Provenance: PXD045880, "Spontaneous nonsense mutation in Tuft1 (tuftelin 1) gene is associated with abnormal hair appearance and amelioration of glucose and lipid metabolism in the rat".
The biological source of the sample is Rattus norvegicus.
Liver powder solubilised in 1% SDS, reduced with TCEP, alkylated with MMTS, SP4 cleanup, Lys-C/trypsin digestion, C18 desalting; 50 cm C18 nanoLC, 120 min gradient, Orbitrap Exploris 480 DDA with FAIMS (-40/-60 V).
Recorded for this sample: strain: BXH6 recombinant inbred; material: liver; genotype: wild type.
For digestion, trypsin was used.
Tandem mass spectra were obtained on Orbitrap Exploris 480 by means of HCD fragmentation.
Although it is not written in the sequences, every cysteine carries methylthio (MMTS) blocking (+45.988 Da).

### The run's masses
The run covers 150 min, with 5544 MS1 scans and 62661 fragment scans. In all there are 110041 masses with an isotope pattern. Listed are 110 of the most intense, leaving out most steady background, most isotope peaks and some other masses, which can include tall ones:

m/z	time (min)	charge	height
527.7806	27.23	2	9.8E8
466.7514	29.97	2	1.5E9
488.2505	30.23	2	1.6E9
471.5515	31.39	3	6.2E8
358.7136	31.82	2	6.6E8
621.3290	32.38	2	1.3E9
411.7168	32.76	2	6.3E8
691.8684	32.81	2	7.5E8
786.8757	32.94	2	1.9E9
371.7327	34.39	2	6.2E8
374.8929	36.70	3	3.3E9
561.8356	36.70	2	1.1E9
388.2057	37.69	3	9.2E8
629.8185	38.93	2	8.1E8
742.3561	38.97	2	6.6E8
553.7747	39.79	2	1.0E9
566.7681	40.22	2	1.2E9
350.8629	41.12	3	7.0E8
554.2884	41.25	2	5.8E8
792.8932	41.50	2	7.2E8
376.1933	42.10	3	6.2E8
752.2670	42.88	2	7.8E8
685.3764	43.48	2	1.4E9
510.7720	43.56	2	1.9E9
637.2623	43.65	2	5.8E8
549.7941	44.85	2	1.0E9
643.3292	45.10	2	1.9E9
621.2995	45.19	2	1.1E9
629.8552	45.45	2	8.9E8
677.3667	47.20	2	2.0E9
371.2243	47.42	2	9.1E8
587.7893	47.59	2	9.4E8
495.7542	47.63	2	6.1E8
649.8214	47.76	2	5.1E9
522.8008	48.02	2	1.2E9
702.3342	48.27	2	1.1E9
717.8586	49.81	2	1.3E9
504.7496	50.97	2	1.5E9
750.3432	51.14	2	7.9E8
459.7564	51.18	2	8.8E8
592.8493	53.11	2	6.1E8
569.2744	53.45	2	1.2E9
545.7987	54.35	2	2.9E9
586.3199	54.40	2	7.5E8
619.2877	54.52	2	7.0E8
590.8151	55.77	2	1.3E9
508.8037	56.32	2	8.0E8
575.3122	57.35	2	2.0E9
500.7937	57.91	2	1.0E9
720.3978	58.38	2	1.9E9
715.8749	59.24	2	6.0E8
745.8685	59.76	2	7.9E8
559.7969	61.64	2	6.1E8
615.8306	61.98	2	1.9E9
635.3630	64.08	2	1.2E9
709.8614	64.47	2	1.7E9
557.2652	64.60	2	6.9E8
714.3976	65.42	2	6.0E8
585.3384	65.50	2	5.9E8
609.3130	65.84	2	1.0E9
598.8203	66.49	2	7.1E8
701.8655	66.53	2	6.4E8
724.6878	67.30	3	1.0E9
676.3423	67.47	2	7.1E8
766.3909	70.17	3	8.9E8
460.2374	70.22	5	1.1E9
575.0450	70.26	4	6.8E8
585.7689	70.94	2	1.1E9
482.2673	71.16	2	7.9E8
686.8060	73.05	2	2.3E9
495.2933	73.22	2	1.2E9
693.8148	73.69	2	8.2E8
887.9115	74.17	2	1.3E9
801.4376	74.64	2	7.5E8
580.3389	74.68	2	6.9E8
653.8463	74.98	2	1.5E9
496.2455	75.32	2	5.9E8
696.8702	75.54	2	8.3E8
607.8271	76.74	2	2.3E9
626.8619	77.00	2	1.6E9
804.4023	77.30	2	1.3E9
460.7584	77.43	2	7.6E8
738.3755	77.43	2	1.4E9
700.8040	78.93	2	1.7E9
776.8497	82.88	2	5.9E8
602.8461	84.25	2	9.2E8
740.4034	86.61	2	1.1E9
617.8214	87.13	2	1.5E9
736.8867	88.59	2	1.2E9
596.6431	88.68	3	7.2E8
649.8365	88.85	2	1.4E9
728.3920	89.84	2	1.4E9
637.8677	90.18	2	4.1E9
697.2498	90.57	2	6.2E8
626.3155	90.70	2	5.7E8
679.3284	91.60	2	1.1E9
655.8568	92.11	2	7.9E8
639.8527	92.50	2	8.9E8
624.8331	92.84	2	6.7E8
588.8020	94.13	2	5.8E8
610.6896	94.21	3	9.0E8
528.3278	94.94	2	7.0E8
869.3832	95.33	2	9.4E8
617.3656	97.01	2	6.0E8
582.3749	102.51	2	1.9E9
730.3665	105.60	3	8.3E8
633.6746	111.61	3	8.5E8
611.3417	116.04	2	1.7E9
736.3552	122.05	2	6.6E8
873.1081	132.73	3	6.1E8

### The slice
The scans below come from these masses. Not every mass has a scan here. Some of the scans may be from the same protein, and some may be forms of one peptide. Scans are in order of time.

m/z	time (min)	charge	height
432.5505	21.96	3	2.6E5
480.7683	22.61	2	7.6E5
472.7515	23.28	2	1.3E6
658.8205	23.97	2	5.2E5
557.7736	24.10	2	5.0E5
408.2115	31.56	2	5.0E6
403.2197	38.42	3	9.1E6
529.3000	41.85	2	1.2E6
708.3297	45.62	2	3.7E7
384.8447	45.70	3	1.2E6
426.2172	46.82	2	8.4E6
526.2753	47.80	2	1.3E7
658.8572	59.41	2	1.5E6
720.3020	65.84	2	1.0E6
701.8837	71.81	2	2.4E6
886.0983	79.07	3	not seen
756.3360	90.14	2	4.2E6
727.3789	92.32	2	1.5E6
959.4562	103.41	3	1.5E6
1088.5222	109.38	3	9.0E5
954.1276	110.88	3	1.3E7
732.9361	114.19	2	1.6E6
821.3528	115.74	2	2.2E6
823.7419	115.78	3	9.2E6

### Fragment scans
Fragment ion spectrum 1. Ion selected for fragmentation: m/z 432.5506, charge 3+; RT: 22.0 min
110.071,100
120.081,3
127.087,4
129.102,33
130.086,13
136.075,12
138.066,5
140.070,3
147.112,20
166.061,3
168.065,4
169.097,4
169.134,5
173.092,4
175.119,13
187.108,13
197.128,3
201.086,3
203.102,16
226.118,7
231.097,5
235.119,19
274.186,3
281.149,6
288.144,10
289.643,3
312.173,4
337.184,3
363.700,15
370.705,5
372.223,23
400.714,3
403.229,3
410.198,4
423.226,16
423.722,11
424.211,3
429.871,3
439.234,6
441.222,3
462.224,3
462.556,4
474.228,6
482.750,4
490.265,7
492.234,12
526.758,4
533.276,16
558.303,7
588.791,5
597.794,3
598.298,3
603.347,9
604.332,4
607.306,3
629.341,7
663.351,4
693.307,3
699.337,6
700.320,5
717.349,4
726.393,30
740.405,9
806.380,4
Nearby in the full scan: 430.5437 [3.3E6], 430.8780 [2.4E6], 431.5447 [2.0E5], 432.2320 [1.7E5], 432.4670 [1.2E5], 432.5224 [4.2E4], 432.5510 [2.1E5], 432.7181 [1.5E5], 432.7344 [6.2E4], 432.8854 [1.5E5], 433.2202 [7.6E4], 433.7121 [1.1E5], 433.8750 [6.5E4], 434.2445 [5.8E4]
Candidate peptides:
1) TETSHHLSLDR	firm, 99%
From: Arf-GAP with SH3 domain, ANK repeat and PH domain-containing protein 1 (Asap1, Q1AAU6)
Peak labels: 110.071 = Imm-H, 175.119 = y1+, 203.102 = a2+, 231.097 = b2+, 370.705 = y6++, 403.229 = y3+, 439.234 = y7++, 482.750 = y8++, 490.265 = y4+, 533.276 = y9++, 588.791 = y10-H2O++, 597.794 = y10++, 598.298 = y10++ isotope, 603.347 = y5+, 740.405 = y6+, 806.380 = b7+
Looks chimeric with: HPAWPQK [z=2] - 147.112 = y1+, 235.119 = b2+, 372.223 = y3+, 492.234 = b4+, 558.303 = y4+, 629.341 = y5+, 717.349 = b6+, 726.393 = y6+

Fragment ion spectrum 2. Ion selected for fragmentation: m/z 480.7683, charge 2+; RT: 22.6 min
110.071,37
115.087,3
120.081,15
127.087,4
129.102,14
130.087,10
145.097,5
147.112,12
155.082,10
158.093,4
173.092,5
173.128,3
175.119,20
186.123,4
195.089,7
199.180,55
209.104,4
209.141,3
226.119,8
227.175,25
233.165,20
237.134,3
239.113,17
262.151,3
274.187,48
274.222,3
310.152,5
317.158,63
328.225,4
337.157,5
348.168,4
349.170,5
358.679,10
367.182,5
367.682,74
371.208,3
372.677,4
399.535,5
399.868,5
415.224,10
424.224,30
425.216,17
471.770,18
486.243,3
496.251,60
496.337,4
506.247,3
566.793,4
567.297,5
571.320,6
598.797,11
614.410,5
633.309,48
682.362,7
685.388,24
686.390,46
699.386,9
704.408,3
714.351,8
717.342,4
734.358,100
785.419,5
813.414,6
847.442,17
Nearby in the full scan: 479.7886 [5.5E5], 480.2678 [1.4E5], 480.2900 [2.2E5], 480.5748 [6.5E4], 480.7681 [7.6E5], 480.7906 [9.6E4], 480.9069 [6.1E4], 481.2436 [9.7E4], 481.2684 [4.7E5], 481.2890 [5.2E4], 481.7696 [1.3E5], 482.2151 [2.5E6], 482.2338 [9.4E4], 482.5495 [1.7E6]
Candidate peptides:
1) ILTHAYSR	firm, 99%
From: Translation initiation factor eIF2B subunit alpha (Eif2b1, Q64270)
Peak labels: 110.071 = Imm-H, 158.093 = y1-NH3+, 175.119 = y1+, 199.180 = a2+, 209.104 = HA internal, 227.175 = b2+, 239.113 = TH internal, 262.151 = y2+, 310.152 = THA internal, 317.158 = y5++, 328.225 = b3+, 358.679 = y6-H2O++, 367.682 = y6++, 415.224 = y7-H2O++, 424.224 = y7++, 425.216 = y3+, 496.251 = y4+, 633.309 = y5+, 699.386 = b6+, 734.358 = y6+, 847.442 = y7+

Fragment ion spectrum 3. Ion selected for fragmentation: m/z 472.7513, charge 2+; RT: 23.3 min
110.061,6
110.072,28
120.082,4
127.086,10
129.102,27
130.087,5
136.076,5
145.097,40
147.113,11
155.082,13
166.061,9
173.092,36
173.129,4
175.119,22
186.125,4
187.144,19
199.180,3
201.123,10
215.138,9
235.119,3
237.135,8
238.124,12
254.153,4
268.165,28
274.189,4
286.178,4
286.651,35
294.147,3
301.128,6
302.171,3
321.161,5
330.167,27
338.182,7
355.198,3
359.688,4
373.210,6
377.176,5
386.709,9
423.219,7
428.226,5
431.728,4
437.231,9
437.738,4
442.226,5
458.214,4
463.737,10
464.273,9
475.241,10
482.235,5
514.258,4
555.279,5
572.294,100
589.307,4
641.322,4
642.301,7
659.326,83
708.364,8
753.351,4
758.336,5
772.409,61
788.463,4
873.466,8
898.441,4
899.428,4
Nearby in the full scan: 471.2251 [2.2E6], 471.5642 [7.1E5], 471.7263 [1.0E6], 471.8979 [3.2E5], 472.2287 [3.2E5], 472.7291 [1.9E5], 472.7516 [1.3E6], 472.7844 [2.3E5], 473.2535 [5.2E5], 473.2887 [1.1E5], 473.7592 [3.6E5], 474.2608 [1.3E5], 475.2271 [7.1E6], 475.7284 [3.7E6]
Candidate peptides:
1) ATLSPHYR	firm, 99%
From: Large ribosomal subunit protein uL24m (Mrpl24, Q66H47)
Peak labels: 110.072 = Imm-H, 136.076 = Imm-Y, 145.097 = a2+, 155.082 = b2-H2O+, 173.092 = b2+, 173.129 = LS-CO internal, 175.119 = y1+, 187.144 = TL-CO internal, 201.123 = LS internal, 215.138 = TL internal, 235.119 = PH internal, 268.165 = b3-H2O+, 286.178 = b3+, 286.651 = y4++, 301.128 = HY internal, 302.171 = TLS internal, 330.167 = y5++, 338.182 = y2+, 355.198 = b4-H2O+, 373.210 = b4+, 386.709 = y6++, 428.226 = y7-H2O++, 437.231 = y7++, 458.214 = y3-NH3+, 475.241 = y3+, 572.294 = y4+, 589.307 = b6-H2O+, 641.322 = y5-H2O+, 642.301 = y5-NH3+, 659.326 = y5+, 772.409 = y6+, 873.466 = y7+

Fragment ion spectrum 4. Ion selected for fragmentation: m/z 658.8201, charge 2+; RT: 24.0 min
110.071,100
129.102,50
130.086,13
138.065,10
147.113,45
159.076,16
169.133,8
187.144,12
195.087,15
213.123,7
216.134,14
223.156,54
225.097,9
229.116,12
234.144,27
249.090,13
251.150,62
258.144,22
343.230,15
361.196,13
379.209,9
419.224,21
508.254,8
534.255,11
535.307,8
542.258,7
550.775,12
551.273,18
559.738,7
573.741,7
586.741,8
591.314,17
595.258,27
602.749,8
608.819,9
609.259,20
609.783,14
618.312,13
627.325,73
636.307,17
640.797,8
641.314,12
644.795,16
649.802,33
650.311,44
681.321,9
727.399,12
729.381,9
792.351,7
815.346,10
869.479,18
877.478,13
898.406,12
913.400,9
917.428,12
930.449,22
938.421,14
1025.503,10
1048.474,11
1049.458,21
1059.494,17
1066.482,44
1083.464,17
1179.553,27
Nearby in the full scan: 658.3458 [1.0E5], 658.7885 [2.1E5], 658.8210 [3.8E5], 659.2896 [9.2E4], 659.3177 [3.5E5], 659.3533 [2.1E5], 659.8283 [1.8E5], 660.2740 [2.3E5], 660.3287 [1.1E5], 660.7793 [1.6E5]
Candidate peptides:
1) HLQEQFDGQSK	firm, 99%
From: Golgin B1 (Golgb1, G3V6A8)
Peak labels: 110.071 = Imm-H, 129.102 = y1-H2O+, 130.086 = y1-NH3+, 147.113 = y1+, 216.134 = y2-H2O+, 223.156 = a2+, 234.144 = y2+, 251.150 = b2+, 361.196 = b3-H2O+, 379.209 = b3+, 419.224 = y4+, 508.254 = b4+, 534.255 = y5+, 636.307 = b5+, 649.802 = precursor-H2O++, 650.311 = precursor-NH3++, 681.321 = y6+, 792.351 = y7-NH3+, 898.406 = b7+, 938.421 = y8+, 1048.474 = y9-H2O+, 1049.458 = y9-NH3+, 1066.482 = y9+, 1179.553 = y10+

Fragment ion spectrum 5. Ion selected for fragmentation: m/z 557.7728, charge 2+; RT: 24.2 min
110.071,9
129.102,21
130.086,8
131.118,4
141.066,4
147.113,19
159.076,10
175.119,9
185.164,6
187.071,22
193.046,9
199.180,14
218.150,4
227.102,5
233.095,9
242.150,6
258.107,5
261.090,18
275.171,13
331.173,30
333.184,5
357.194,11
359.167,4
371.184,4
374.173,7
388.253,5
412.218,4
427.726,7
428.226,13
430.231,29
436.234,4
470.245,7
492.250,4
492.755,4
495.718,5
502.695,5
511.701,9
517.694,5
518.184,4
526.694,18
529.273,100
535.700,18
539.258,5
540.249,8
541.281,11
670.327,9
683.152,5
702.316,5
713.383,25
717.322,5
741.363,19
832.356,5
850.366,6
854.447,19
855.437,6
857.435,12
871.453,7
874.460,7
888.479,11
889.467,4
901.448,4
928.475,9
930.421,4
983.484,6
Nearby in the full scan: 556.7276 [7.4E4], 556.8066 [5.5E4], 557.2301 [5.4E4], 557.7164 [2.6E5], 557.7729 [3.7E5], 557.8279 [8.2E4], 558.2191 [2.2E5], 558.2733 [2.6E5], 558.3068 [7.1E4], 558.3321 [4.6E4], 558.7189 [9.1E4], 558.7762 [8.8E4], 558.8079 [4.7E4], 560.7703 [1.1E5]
Candidate peptides:
1) MELAEAHSAR	firm, 99%
From: Similar to CG31653-PA, isoform CRA_a (Bltp3b, A6IFS5)
Peak labels: 110.071 = Imm-H, 175.119 = y1+, 233.095 = a2+, 261.090 = b2+, 333.184 = y3+, 371.184 = y7++, 374.173 = b3+, 427.726 = y8++, 470.245 = y4+, 492.250 = y9++, 492.755 = y9++ isotope, 541.281 = y5+, 670.327 = y6+, 741.363 = y7+, 854.447 = y8+, 983.484 = y9+

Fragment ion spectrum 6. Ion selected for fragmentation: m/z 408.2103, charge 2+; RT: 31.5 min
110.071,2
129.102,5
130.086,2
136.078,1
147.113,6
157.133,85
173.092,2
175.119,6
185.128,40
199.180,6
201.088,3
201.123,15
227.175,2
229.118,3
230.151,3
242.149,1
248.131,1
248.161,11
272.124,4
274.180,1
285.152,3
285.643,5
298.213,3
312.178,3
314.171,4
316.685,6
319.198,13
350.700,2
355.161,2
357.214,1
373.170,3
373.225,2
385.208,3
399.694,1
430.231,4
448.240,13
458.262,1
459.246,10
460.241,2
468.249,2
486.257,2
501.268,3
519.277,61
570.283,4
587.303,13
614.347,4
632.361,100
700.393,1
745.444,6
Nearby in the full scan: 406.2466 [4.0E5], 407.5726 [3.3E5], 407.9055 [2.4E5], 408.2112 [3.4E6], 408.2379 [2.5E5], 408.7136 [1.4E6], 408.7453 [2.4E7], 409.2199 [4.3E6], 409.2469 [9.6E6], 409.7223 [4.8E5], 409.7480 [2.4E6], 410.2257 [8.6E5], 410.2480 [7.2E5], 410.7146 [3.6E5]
Candidate peptides:
1) DIHMATK	firm, 98%
From: Bridge-like lipid transfer protein family member 1 (Bltp1, F1LVK0)
Peak labels: 110.071 = Imm-H, 129.102 = y1-H2O+, 130.086 = y1-NH3+, 147.113 = y1+, 201.123 = a2+, 229.118 = b2+, 230.151 = y2-H2O+, 248.161 = y2+, 285.152 = y5-H2O++, 285.643 = y5-NH3++, 319.198 = y3+, 350.700 = y6++, 399.694 = precursor-NH3++, 587.303 = y5+, 700.393 = y6+

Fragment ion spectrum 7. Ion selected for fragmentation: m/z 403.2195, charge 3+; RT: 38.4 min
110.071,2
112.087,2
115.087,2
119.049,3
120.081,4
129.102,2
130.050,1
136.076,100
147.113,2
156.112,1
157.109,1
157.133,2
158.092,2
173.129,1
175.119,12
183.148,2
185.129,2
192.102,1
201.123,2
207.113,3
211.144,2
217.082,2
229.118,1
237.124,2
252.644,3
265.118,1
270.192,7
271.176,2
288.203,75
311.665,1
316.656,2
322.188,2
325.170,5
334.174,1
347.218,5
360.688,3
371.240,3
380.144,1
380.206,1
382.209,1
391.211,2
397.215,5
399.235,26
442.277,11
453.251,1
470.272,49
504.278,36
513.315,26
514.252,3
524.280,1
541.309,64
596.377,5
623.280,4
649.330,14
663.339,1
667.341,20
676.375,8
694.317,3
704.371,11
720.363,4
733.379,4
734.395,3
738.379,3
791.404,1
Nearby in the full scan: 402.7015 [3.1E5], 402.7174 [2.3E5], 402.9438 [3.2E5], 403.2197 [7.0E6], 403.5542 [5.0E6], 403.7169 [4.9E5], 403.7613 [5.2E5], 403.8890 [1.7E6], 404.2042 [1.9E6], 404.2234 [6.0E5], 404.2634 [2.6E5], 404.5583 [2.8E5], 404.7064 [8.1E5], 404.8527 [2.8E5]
Candidate peptides:
1) RLEAAYTDLR	firm, 99%
From: Tubulin-specific chaperone A (Tbca, Q6PEC1)
Peak labels: 112.087 = Imm-R-NH3, 136.076 = Imm-Y, 157.109 = y1-H2O+, 158.092 = y1-NH3+, 175.119 = y1+, 201.123 = DL-CO internal, 217.082 = TD internal, 229.118 = DL internal, 237.124 = YT-CO internal, 252.644 = y4++, 265.118 = YT internal, 270.192 = b2+, 271.176 = y2-NH3+, 288.203 = y2+, 325.170 = y5-H2O++, 334.174 = y5++, 360.688 = y6-H2O++, 371.240 = a3+, 380.144 = YTD internal, 382.209 = b3-NH3+, 397.215 = precursor-H2O+++, 399.235 = b3+, 442.277 = a4+, 470.272 = b4+, 504.278 = y4+, 513.315 = a5+, 524.280 = b5-NH3+, 541.309 = b5+, 649.330 = y5-H2O+, 667.341 = y5+, 676.375 = a6+, 704.371 = b6+, 720.363 = y6-H2O+, 738.379 = y6+, 791.404 = y7-H2O+

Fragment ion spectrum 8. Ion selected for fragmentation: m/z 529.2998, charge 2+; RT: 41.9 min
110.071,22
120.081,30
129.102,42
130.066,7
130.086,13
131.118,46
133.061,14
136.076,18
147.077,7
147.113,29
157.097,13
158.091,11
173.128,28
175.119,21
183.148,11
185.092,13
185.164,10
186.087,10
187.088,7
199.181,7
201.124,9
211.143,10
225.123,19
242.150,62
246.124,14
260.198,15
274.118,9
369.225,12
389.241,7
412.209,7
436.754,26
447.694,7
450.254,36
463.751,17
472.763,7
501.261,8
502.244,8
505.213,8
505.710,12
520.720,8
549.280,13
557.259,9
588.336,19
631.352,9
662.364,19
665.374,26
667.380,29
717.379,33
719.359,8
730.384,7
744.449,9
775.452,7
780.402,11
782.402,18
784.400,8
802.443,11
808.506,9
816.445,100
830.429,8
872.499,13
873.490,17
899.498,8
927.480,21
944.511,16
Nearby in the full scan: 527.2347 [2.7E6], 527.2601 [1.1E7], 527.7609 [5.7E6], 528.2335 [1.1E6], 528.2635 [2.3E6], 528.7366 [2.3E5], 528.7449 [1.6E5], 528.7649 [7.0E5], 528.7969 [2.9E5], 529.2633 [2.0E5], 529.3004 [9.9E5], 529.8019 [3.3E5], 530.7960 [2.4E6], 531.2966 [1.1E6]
Candidate peptides:
1) LQVEAQELK	firm, 99%
From: Golgin B1 (Golgb1, G3V6A8)
Peak labels: 129.102 = y1-H2O+, 130.086 = y1-NH3+, 147.113 = y1+, 225.123 = b2-NH3+, 242.150 = b2+, 260.198 = y2+, 389.241 = y3+, 463.751 = y8-H2O++, 472.763 = y8++, 588.336 = y5+, 717.379 = y6+, 780.402 = b7-H2O+, 816.445 = y7+, 927.480 = y8-NH3+, 944.511 = y8+

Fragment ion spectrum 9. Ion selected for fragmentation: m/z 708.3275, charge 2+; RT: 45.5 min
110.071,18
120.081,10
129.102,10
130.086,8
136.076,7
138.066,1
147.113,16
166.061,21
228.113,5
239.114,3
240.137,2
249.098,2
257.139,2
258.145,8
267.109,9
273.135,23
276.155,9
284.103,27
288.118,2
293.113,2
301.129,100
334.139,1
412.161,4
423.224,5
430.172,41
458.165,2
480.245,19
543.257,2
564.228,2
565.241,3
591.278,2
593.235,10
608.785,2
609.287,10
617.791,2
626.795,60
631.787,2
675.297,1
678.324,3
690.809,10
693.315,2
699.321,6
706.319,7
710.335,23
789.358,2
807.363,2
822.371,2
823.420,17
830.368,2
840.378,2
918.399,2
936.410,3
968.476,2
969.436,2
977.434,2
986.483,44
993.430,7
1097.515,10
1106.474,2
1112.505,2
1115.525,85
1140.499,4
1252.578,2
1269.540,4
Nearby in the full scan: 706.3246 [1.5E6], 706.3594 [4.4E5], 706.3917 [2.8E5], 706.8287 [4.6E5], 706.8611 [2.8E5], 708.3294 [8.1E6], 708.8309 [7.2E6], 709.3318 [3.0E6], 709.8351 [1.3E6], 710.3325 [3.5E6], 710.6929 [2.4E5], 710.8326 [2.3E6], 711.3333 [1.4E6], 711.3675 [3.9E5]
Candidate peptides:
1) YHEYITEGFEK	firm, 99%
From: Prostaglandin reductase 1 (Ptgr1, P97584)
Peak labels: 110.071 = Imm-H, 120.081 = Imm-F, 129.102 = y1-H2O+, 130.086 = y1-NH3+, 136.076 = Imm-Y, 147.113 = y1+, 239.114 = HE-CO internal, 249.098 = HE-H2O internal, 258.145 = y2-H2O+, 267.109 = HE internal, 273.135 = a2+, 276.155 = y2+, 288.118 = TEG internal, 293.113 = EY internal, 301.129 = b2+, 334.139 = EGF internal, 412.161 = b3-H2O+, 423.224 = y3+, 430.172 = b3+, 480.245 = y4+, 543.257 = HEYI internal, 565.241 = a4+, 591.278 = y5-H2O+, 593.235 = b4+, 609.287 = y5+, 617.791 = y10-H2O++, 626.795 = y10++, 678.324 = a5+, 693.315 = y6-NH3+, 699.321 = precursor-H2O++, 706.319 = b5+, 710.335 = y6+, 789.358 = b6-H2O+, 807.363 = b6+, 823.420 = y7+, 918.399 = b7-H2O+, 936.410 = b7+, 968.476 = y8-H2O+, 986.483 = y8+, 993.430 = b8+, 1097.515 = y9-H2O+, 1112.505 = a9+, 1115.525 = y9+, 1140.499 = b9+, 1252.578 = y10+, 1269.540 = b10+

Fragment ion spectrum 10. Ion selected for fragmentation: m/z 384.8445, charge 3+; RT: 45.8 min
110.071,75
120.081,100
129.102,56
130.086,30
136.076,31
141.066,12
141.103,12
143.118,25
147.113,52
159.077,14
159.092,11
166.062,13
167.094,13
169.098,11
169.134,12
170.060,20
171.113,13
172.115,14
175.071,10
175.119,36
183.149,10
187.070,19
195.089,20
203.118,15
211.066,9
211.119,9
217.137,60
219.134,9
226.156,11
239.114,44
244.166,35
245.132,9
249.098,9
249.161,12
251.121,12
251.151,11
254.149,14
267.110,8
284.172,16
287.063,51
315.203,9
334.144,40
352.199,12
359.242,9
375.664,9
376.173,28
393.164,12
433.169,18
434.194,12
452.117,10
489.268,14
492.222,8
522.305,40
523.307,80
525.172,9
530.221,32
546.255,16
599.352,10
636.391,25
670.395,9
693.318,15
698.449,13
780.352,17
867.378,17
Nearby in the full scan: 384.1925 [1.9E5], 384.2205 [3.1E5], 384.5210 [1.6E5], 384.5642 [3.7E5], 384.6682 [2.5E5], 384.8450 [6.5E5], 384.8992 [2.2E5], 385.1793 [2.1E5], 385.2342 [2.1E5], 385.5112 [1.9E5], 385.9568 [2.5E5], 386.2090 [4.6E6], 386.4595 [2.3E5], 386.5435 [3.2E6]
Candidate peptides:
1) VADSSFLCHK	firm, 99%
From: Ankyrin repeat and BTB/POZ domain-containing protein 1 (Abtb1, Q5XIU1)
Peak labels: 110.071 = Imm-H, 120.081 = Imm-F, 129.102 = y1-H2O+, 130.086 = y1-NH3+, 143.118 = a2+, 147.113 = y1+, 171.113 = b2+, 284.172 = y2+, 433.169 = y3+, 434.194 = y7++, 546.255 = y4+, 693.318 = y5+, 780.352 = y6+, 867.378 = y7+

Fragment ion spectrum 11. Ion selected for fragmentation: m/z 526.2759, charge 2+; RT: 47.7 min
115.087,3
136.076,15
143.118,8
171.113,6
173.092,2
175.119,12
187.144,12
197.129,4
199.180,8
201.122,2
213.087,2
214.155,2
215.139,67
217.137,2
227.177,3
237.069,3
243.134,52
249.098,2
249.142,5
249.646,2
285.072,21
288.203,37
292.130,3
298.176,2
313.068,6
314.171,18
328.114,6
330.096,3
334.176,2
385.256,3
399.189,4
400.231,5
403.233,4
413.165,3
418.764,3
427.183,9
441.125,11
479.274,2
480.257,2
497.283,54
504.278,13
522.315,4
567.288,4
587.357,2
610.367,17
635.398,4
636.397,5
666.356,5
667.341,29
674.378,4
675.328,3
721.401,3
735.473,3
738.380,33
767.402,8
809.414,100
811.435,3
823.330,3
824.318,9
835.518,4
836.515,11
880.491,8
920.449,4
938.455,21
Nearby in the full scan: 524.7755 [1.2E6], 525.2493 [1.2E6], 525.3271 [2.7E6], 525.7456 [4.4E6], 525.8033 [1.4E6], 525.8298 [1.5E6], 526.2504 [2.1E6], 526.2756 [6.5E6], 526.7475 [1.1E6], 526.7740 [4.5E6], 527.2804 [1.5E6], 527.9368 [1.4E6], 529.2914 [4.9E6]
Relative to scan 7, the neutral mass is about 156.10 Da lighter. The peaks in common include that scan's y1+, y2+, y4+, y5+, y5++ and y6+. Moved by the same mass: that scan's b3+ to 243.134 (b2+ here), b4+ to 314.171 (b3+ here).
Candidate peptides:
1) LEAAYTDLR	firm, 99%
From: Tubulin-specific chaperone A (Tbca, Q6PEC1)
Peak labels: 136.076 = Imm-Y, 175.119 = y1+, 215.139 = a2+, 243.134 = b2+, 288.203 = y2+, 314.171 = b3+, 334.176 = y5++, 403.233 = y3+, 504.278 = y4+, 667.341 = y5+, 738.380 = y6+, 809.414 = y7+, 920.449 = y8-H2O+, 938.455 = y8+

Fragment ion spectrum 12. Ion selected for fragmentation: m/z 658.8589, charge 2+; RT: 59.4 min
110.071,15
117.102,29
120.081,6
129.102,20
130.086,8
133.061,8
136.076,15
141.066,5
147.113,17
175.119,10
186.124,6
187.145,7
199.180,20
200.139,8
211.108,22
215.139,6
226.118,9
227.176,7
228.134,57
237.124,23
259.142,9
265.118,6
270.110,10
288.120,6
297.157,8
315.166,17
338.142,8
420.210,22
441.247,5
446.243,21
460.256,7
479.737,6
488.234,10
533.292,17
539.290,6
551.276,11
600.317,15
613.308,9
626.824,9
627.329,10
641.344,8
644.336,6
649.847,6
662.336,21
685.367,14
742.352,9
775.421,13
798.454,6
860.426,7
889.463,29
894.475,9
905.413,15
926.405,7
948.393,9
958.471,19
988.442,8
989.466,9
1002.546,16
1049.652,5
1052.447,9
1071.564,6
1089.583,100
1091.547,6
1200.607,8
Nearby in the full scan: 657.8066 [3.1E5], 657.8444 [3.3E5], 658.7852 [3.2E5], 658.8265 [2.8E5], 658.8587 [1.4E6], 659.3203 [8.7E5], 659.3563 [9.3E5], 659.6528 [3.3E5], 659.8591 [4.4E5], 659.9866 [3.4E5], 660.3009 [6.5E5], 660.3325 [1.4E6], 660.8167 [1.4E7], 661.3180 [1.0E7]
Candidate peptides:
1) VQSLNIEIGSEK	firm, 99%
From: Thyroid hormone receptor interactor 11 (Trip11, A0A8I5ZKA2)
Peak labels: 129.102 = y1-H2O+, 130.086 = y1-NH3+, 147.113 = y1+, 200.139 = a2+, 211.108 = b2-NH3+, 228.134 = b2+, 297.157 = b3-H2O+, 315.166 = b3+, 420.210 = y4+, 533.292 = y5+, 600.317 = y11-H2O++, 649.847 = precursor-H2O++, 662.336 = y6+, 775.421 = y7+, 889.463 = y8+, 1002.546 = y9+, 1071.564 = y10-H2O+, 1089.583 = y10+, 1200.607 = y11-NH3+

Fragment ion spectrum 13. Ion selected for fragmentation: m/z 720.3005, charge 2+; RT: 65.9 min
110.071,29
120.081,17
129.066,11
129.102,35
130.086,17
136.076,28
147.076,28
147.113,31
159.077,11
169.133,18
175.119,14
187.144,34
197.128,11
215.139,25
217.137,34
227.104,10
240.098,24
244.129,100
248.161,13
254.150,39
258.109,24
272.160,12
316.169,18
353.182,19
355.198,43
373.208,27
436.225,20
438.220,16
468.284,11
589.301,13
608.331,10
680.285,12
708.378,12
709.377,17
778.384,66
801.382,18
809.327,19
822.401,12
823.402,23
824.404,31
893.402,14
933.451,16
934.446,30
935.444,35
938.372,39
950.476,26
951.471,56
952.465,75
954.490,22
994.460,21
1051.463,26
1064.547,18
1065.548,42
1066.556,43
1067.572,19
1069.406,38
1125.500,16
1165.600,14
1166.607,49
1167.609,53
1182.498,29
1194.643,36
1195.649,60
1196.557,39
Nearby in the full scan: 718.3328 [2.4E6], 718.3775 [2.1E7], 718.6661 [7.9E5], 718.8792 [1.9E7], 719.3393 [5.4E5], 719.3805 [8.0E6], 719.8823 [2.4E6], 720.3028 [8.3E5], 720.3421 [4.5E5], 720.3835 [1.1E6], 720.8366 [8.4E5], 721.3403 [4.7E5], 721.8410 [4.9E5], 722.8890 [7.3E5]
Candidate peptides:
1) EQLMEENECLR	good, 90%
From: Similar to CG31653-PA, isoform CRA_a (Bltp3b, A6IFS5)
Peak labels: 175.119 = y1+, 240.098 = b2-H2O+, 258.109 = b2+, 353.182 = b3-H2O+, 680.285 = y5+, 809.327 = y6+, 938.372 = y7+, 1069.406 = y8+, 1182.498 = y9+

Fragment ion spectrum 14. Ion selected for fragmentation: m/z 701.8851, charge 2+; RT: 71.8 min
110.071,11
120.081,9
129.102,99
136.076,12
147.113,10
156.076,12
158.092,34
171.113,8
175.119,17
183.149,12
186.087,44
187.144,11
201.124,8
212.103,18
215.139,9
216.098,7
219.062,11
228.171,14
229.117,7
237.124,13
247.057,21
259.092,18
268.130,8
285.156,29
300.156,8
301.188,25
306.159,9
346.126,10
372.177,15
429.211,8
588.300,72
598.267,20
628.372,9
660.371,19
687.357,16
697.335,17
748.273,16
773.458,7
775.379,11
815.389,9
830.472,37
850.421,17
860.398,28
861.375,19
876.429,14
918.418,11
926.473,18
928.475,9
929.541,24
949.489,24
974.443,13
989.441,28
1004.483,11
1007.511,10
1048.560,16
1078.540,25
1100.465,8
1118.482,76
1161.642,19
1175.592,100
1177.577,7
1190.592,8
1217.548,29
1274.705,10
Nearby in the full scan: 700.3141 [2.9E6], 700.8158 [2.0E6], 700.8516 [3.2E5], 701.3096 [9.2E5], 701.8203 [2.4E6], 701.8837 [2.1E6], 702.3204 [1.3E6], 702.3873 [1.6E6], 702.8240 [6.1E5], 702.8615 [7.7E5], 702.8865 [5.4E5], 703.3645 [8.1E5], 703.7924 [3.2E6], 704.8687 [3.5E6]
Candidate peptides:
1) KVPCVGLSIGVER	firm, 99%
From: Histidine--tRNA ligase, cytoplasmic (Hars1, Q4QQV4)
Peak labels: 158.092 = y1-NH3+, 175.119 = y1+, 228.171 = b2+, 346.126 = VPC internal, 588.300 = y11++, 660.371 = y6+, 773.458 = y7+, 830.472 = y8+, 926.473 = b9-NH3+, 929.541 = y9+, 1078.540 = y10+, 1175.592 = y11+

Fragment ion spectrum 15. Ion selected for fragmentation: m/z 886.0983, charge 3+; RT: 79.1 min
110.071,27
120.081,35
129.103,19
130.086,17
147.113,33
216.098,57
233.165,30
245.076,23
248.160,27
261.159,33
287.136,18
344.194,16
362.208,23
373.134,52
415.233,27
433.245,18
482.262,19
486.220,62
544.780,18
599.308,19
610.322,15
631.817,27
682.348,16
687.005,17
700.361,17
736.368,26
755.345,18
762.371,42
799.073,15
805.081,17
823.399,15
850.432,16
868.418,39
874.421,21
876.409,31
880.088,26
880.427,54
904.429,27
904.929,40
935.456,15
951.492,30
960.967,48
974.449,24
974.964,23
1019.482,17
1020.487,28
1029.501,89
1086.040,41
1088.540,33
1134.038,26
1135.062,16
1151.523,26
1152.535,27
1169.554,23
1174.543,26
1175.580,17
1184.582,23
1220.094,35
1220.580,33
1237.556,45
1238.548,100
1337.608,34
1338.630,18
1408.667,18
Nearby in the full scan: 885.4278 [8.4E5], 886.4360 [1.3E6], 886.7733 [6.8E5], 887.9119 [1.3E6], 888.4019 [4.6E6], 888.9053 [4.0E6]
Candidate peptides:
1) DEQLLHLSSELESSHNQVQSFTK	firm, 99%
From: Golgin B1 (Golgb1, G3V6A8)
Peak labels: 110.071 = Imm-H, 120.081 = Imm-F, 129.103 = y1-H2O+, 130.086 = y1-NH3+, 147.113 = y1+, 216.098 = QS internal, 245.076 = b2+, 248.160 = y2+, 373.134 = b3+, 482.262 = y4+, 486.220 = b4+, 544.780 = y9++, 599.308 = b5+, 610.322 = y5+, 631.817 = y11++, 736.368 = b6+, 880.088 = precursor-H2O+++, 880.427 = precursor-NH3+++, 904.429 = y16++, 904.929 = y16++ isotope, 951.492 = y8+, 960.967 = y17++, 974.449 = b17++, 1020.487 = y18-H2O++, 1029.501 = y18++, 1086.040 = y19++, 1088.540 = y9+, 1152.535 = b10+, 1175.580 = y10+

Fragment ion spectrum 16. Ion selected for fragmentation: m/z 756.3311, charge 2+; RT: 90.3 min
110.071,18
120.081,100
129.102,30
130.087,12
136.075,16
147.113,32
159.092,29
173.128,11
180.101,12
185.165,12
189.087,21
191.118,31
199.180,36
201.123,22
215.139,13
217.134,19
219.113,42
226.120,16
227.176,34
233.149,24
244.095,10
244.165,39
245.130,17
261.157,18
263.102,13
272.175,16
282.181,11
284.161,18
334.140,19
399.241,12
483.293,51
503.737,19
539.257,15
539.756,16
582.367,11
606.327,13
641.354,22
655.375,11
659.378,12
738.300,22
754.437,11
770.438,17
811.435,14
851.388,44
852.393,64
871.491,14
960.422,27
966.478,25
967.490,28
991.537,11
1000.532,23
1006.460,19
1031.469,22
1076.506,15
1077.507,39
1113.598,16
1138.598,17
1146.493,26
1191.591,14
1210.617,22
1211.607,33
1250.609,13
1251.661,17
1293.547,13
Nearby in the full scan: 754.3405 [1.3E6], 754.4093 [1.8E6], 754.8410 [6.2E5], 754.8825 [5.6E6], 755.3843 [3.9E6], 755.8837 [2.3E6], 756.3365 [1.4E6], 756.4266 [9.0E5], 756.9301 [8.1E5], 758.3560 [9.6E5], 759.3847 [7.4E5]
Candidate peptides:
1) FAFDACNDVPAAPK	good, 90%
From: Scaffold attachment factor B1 (Safb, O88453)
Peak labels: 120.081 = Imm-F, 129.102 = y1-H2O+, 130.087 = y1-NH3+, 147.113 = y1+, 191.118 = a2+, 219.113 = b2+, 244.165 = y2+, 334.140 = AFD internal, 483.293 = y5+, 582.367 = y6+, 811.435 = y8+, 960.422 = y9+, 1031.469 = y10+, 1146.493 = y11+, 1293.547 = y12+

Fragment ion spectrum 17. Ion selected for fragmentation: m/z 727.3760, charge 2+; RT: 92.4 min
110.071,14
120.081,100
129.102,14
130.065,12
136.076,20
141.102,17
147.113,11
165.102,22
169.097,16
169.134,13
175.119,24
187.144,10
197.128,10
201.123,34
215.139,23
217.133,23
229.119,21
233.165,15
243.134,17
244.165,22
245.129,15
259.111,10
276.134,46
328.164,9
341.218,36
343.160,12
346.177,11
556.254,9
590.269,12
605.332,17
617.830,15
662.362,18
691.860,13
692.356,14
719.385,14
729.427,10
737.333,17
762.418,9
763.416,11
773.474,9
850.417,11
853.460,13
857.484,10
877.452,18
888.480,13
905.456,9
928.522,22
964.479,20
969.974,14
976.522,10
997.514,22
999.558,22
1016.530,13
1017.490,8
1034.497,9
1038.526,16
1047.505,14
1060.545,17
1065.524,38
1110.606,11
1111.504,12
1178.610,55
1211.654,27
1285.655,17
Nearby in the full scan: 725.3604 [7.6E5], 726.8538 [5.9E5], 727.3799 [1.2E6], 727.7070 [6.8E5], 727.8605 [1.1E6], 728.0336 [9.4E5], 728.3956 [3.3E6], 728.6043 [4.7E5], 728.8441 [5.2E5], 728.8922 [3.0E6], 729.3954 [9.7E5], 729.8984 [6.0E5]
Candidate peptides:
1) FQLTSDEMTLLR	firm, 99%
From: Conserved oligomeric Golgi complex subunit 6 (Cog6, Q68FP9)
Peak labels: 120.081 = Imm-F, 175.119 = y1+, 259.111 = b2-NH3+, 276.134 = b2+, 346.177 = MTL internal, 762.418 = y6+, 877.452 = y7+, 964.479 = y8+, 1047.505 = y9-H2O+, 1065.524 = y9+, 1178.610 = y10+
Looks chimeric with: VDQLAAQLADLAAR [z=2] - 343.160 = b3+, 729.427 = y7+, 857.484 = y8+, 928.522 = y9+, 999.558 = y10+

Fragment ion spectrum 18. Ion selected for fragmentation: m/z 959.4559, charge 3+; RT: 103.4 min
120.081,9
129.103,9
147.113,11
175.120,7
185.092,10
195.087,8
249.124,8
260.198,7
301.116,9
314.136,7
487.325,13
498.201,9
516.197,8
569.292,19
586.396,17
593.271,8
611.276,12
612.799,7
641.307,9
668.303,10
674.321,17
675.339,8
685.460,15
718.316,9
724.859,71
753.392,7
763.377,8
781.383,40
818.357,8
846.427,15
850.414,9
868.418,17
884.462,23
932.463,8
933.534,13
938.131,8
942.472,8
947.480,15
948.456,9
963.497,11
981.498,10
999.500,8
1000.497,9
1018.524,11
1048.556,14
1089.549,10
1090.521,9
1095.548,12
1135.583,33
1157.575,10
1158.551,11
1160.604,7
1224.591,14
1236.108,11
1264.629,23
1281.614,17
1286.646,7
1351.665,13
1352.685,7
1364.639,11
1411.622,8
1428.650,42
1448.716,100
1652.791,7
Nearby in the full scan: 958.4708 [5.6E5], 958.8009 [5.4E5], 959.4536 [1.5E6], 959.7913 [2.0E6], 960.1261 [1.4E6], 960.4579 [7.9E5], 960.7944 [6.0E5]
Candidate peptides:
1) GHDSTLGLSLNEGM(+15.99)PSESDCVVVQVLK	firm, 99%
From: Fatty-acid amide hydrolase 1 (Faah, P97612)
Peak labels: 129.103 = y1-H2O+, 147.113 = y1+, 185.092 = PS internal, 195.087 = b2+, 260.198 = y2+, 301.116 = NEG internal, 314.136 = PSE internal, 487.325 = y4+, 498.201 = b5+, 516.197 = PSESD internal, 586.396 = y5+, 593.271 = b6-H2O+, 611.276 = b6+, 612.799 = b12++, 641.307 = b13++, 668.303 = b7+, 685.460 = y6+, 724.859 = y13++, 753.392 = a8+, 763.377 = b8-H2O+, 781.383 = b8+, 850.414 = b9-H2O+, 868.418 = b9+, 933.534 = y8+, 963.497 = b10-H2O+, 981.498 = b10+, 1048.556 = y9+, 1095.548 = b11+, 1135.583 = y10+, 1224.591 = b12+, 1264.629 = y11+, 1281.614 = b13+, 1351.665 = y12+, 1364.639 = b14-CH4SO+, 1411.622 = b14-NH3+, 1428.650 = b14+, 1448.716 = y13+, 1652.791 = y15+

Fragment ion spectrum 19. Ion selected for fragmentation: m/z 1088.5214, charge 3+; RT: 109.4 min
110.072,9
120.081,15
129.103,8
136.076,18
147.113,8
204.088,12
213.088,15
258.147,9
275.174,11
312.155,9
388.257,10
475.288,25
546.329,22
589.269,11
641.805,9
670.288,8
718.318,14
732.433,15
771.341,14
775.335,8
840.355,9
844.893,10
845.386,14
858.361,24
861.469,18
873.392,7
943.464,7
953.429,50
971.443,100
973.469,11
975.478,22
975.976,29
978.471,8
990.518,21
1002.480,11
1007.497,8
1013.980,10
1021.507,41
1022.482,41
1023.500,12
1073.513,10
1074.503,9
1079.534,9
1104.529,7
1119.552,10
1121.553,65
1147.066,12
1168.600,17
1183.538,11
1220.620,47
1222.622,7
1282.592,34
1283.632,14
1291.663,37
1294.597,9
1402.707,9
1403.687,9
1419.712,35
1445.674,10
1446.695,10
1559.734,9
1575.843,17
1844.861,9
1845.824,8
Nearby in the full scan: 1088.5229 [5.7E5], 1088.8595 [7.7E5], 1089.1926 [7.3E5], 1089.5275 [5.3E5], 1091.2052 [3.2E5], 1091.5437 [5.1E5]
Candidate peptides:
1) HETSSQTSLPDVYNEGVQAVMEESVASLQK	firm, 99%
From: Golgin B1 (Golgb1, G3V6A8)
Peak labels: 110.072 = Imm-H, 129.103 = y1-H2O+, 136.076 = Imm-Y, 147.113 = y1+, 213.088 = PD internal, 258.147 = y2-NH3+, 275.174 = y2+, 312.155 = PDV internal, 388.257 = y3+, 475.288 = y4+, 546.329 = y5+, 589.269 = PDVYN internal, 641.805 = b12++, 670.288 = b6+, 732.433 = y7+, 771.341 = b7+, 840.355 = b8-H2O+, 844.893 = b15++, 858.361 = b8+, 861.469 = y8+, 873.392 = b16++, 953.429 = b9-H2O+, 971.443 = b9+, 973.469 = y9-NH3+, 990.518 = y9+, 1013.980 = b19-NH3++, 1022.482 = b19++, 1104.529 = y10-NH3+, 1121.553 = y10+, 1147.066 = y21++, 1183.538 = b11+, 1220.620 = y11+, 1282.592 = b12+, 1291.663 = y12+, 1402.707 = y13-NH3+, 1419.712 = y13+, 1445.674 = b13+, 1559.734 = b14+, 1575.843 = y15+, 1844.861 = b17+

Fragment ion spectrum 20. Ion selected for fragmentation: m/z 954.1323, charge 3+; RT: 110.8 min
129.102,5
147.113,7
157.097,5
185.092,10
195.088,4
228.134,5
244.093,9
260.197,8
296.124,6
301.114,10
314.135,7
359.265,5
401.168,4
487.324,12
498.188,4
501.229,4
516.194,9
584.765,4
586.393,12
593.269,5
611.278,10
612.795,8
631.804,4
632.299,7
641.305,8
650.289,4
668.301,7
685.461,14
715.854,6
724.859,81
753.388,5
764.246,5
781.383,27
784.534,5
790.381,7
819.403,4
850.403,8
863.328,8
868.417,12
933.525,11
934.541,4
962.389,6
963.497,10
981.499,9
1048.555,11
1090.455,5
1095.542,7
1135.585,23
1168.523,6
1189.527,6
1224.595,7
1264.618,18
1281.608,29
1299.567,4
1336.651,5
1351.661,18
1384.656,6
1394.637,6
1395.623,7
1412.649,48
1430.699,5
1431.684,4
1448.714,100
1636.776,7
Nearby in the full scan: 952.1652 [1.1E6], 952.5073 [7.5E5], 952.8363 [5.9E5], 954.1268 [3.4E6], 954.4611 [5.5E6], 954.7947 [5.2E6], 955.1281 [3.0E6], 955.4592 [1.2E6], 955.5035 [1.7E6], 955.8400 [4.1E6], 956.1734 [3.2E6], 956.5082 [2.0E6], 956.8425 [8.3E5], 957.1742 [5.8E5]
Compared with scan 18, the neutral mass is about 15.97 Da lighter. Shared peaks include scan 18's y6+, y8+, y9+, y10+, y11+, y12+, y13+ and y13++. Moved by the same mass: that scan's b14+ to 1412.649.
Candidate peptides:
1) GHDSTLGLSLNEGMPSESDCVVVQVLK	good, 90%
From: Fatty-acid amide hydrolase 1 (Faah, P97612)
Peak labels: 129.102 = y1-H2O+, 147.113 = y1+, 157.097 = PS-CO internal, 185.092 = PS internal, 195.088 = b2+, 228.134 = LN internal, 244.093 = NE internal, 260.197 = y2+, 296.124 = PSE-H2O internal, 301.114 = NEG internal, 314.135 = PSE internal, 359.265 = y3+, 401.168 = PSES internal, 487.324 = y4+, 516.194 = PSESD internal, 586.393 = y5+, 593.269 = b6-H2O+, 611.278 = b6+, 612.795 = b12++, 632.299 = b13-H2O++, 641.305 = b13++, 650.289 = b7-H2O+, 668.301 = b7+, 685.461 = y6+, 715.854 = y13-H2O++, 724.859 = y13++, 753.388 = a8+, 781.383 = b8+, 784.534 = y7+, 790.381 = y14++, 850.403 = b9-H2O+, 868.417 = b9+, 933.525 = y8+, 963.497 = b10-H2O+, 981.499 = b10+, 1048.555 = y9+, 1095.542 = b11+, 1135.585 = y10+, 1224.595 = b12+, 1264.618 = y11+, 1281.608 = b13+, 1351.661 = y12+, 1384.656 = a14+, 1394.637 = b14-H2O+, 1395.623 = b14-NH3+, 1412.649 = b14+, 1430.699 = y13-H2O+, 1431.684 = y13-NH3+, 1448.714 = y13+, 1636.776 = y15+

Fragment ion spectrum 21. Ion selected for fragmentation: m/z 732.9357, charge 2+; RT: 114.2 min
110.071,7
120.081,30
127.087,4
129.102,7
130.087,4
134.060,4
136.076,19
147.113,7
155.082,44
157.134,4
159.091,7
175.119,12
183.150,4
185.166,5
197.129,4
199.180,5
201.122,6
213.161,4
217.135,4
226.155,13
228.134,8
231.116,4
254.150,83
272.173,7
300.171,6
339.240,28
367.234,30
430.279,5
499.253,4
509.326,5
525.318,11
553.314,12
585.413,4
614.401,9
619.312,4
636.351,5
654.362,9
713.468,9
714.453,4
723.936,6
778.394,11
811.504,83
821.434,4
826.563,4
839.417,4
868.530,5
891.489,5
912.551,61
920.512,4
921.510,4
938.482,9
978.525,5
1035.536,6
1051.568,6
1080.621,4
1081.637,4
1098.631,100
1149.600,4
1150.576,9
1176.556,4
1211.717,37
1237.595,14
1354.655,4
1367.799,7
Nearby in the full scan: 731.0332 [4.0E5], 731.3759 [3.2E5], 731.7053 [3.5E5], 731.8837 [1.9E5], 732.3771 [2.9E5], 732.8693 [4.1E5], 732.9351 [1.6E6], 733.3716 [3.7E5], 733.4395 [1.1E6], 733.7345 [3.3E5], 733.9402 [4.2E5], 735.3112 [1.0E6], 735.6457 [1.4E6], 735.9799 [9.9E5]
Candidate peptides:
1) PGVIWTPELALLR	firm, 99%
From: Tetratricopeptide repeat protein 27 (Ttc27, D3ZTG2)
Peak labels: 127.087 = a2+, 155.082 = b2+, 159.091 = Imm-W, 175.119 = y1+, 185.166 = VI-CO internal, 213.161 = VI internal, 226.155 = a3+, 254.150 = b3+, 300.171 = IW internal, 339.240 = a4+, 367.234 = b4+, 525.318 = a5+, 553.314 = b5+, 585.413 = y5+, 636.351 = b6-H2O+, 654.362 = b6+, 714.453 = y6+, 811.504 = y7+, 912.551 = y8+, 1080.621 = y9-H2O+, 1098.631 = y9+, 1211.717 = y10+, 1367.799 = y12+

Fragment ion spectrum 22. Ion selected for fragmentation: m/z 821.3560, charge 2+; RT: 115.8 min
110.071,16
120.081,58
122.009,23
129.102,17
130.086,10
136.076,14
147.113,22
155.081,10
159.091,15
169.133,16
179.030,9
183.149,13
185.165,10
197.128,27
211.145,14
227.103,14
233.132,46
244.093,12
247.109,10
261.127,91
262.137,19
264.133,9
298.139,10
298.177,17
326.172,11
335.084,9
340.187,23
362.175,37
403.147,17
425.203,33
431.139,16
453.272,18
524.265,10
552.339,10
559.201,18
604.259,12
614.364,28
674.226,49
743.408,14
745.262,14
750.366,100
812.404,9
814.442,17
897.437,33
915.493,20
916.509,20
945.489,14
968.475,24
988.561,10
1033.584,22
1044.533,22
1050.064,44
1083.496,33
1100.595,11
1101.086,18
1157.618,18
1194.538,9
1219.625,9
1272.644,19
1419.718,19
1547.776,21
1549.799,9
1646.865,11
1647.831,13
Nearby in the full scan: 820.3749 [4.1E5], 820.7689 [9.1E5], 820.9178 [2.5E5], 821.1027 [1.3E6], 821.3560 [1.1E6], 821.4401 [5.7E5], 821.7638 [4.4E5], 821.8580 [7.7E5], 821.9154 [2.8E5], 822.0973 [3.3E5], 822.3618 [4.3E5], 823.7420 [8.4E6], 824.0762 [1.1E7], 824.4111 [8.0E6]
Candidate peptides:
1) (-17.03)-QLGCQDAFPEVYDK	firm, 99%
From: Delta(24)-sterol reductase (Dhcr24, Q5BQE6)
Peak labels: 120.081 = Imm-F, 129.102 = y1-H2O+, 130.086 = y1-NH3+, 136.076 = Imm-Y, 147.113 = y1+, 197.128 = a2+, 262.137 = y2+, 264.133 = b3-H2O+, 326.172 = PEV internal, 335.084 = GCQ internal, 403.147 = a4+, 425.203 = y3+, 431.139 = b4+, 524.265 = y4+, 559.201 = b5+, 604.259 = PEVYD internal, 674.226 = b6+, 745.262 = b7+, 750.366 = y6+, 897.437 = y7+, 968.475 = y8+, 1083.496 = y9+, 1194.538 = y10-NH3+

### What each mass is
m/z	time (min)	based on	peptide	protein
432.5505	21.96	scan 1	TETSHHLSLDR	Asap1
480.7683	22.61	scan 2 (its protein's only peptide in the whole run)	ILTHAYSR	Eif2b1 (rests on one peptide)
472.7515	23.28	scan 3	ATLSPHYR	Mrpl24
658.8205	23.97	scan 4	HLQEQFDGQSK	Golgb1
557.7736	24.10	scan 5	MELAEAHSAR	Bltp3b
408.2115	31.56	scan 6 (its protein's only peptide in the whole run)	DIHMATK	Bltp1 (rests on one peptide)
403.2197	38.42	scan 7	RLEAAYTDLR	Tbca
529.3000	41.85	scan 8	LQVEAQELK	Golgb1
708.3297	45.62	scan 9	YHEYITEGFEK	Ptgr1
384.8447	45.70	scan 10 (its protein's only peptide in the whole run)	VADSSFLCHK	Abtb1 (rests on one peptide)
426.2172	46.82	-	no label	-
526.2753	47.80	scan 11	LEAAYTDLR	Tbca
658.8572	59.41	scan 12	VQSLNIEIGSEK	Trip11
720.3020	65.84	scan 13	EQLMEENECLR	Bltp3b
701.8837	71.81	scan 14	KVPCVGLSIGVER	Hars1
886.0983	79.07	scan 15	DEQLLHLSSELESSHNQVQSFTK	Golgb1
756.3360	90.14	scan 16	FAFDACNDVPAAPK	Safb
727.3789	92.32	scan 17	FQLTSDEMTLLR	Cog6
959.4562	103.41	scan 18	GHDSTLGLSLNEGM(+15.99)PSESDCVVVQVLK	Faah
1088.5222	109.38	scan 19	HETSSQTSLPDVYNEGVQAVMEESVASLQK	Golgb1
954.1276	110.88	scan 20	GHDSTLGLSLNEGMPSESDCVVVQVLK	Faah
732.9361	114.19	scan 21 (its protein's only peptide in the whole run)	PGVIWTPELALLR	Ttc27 (rests on one peptide)
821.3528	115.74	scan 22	(-17.03)-QLGCQDAFPEVYDK	Dhcr24
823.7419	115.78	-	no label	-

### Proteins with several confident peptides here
- Scans 4, 8, 15 and 19: 4 peptides of Golgin B1 (Golgb1, G3V6A8). These scans cover residues 445-474, 1202-1212, 1738-1746 and 2782-2804 of its 3228 residues.
- Scans 5 and 13: 2 peptides of Similar to CG31653-PA, isoform CRA_a (Bltp3b, A6IFS5). These scans cover residues 1422-1432 and 1440-1449 of its 1467 residues.
- Scans 7 and 11: 2 peptides of Tubulin-specific chaperone A (Tbca, Q6PEC1). These scans cover residues 70-79 of its 108 residues.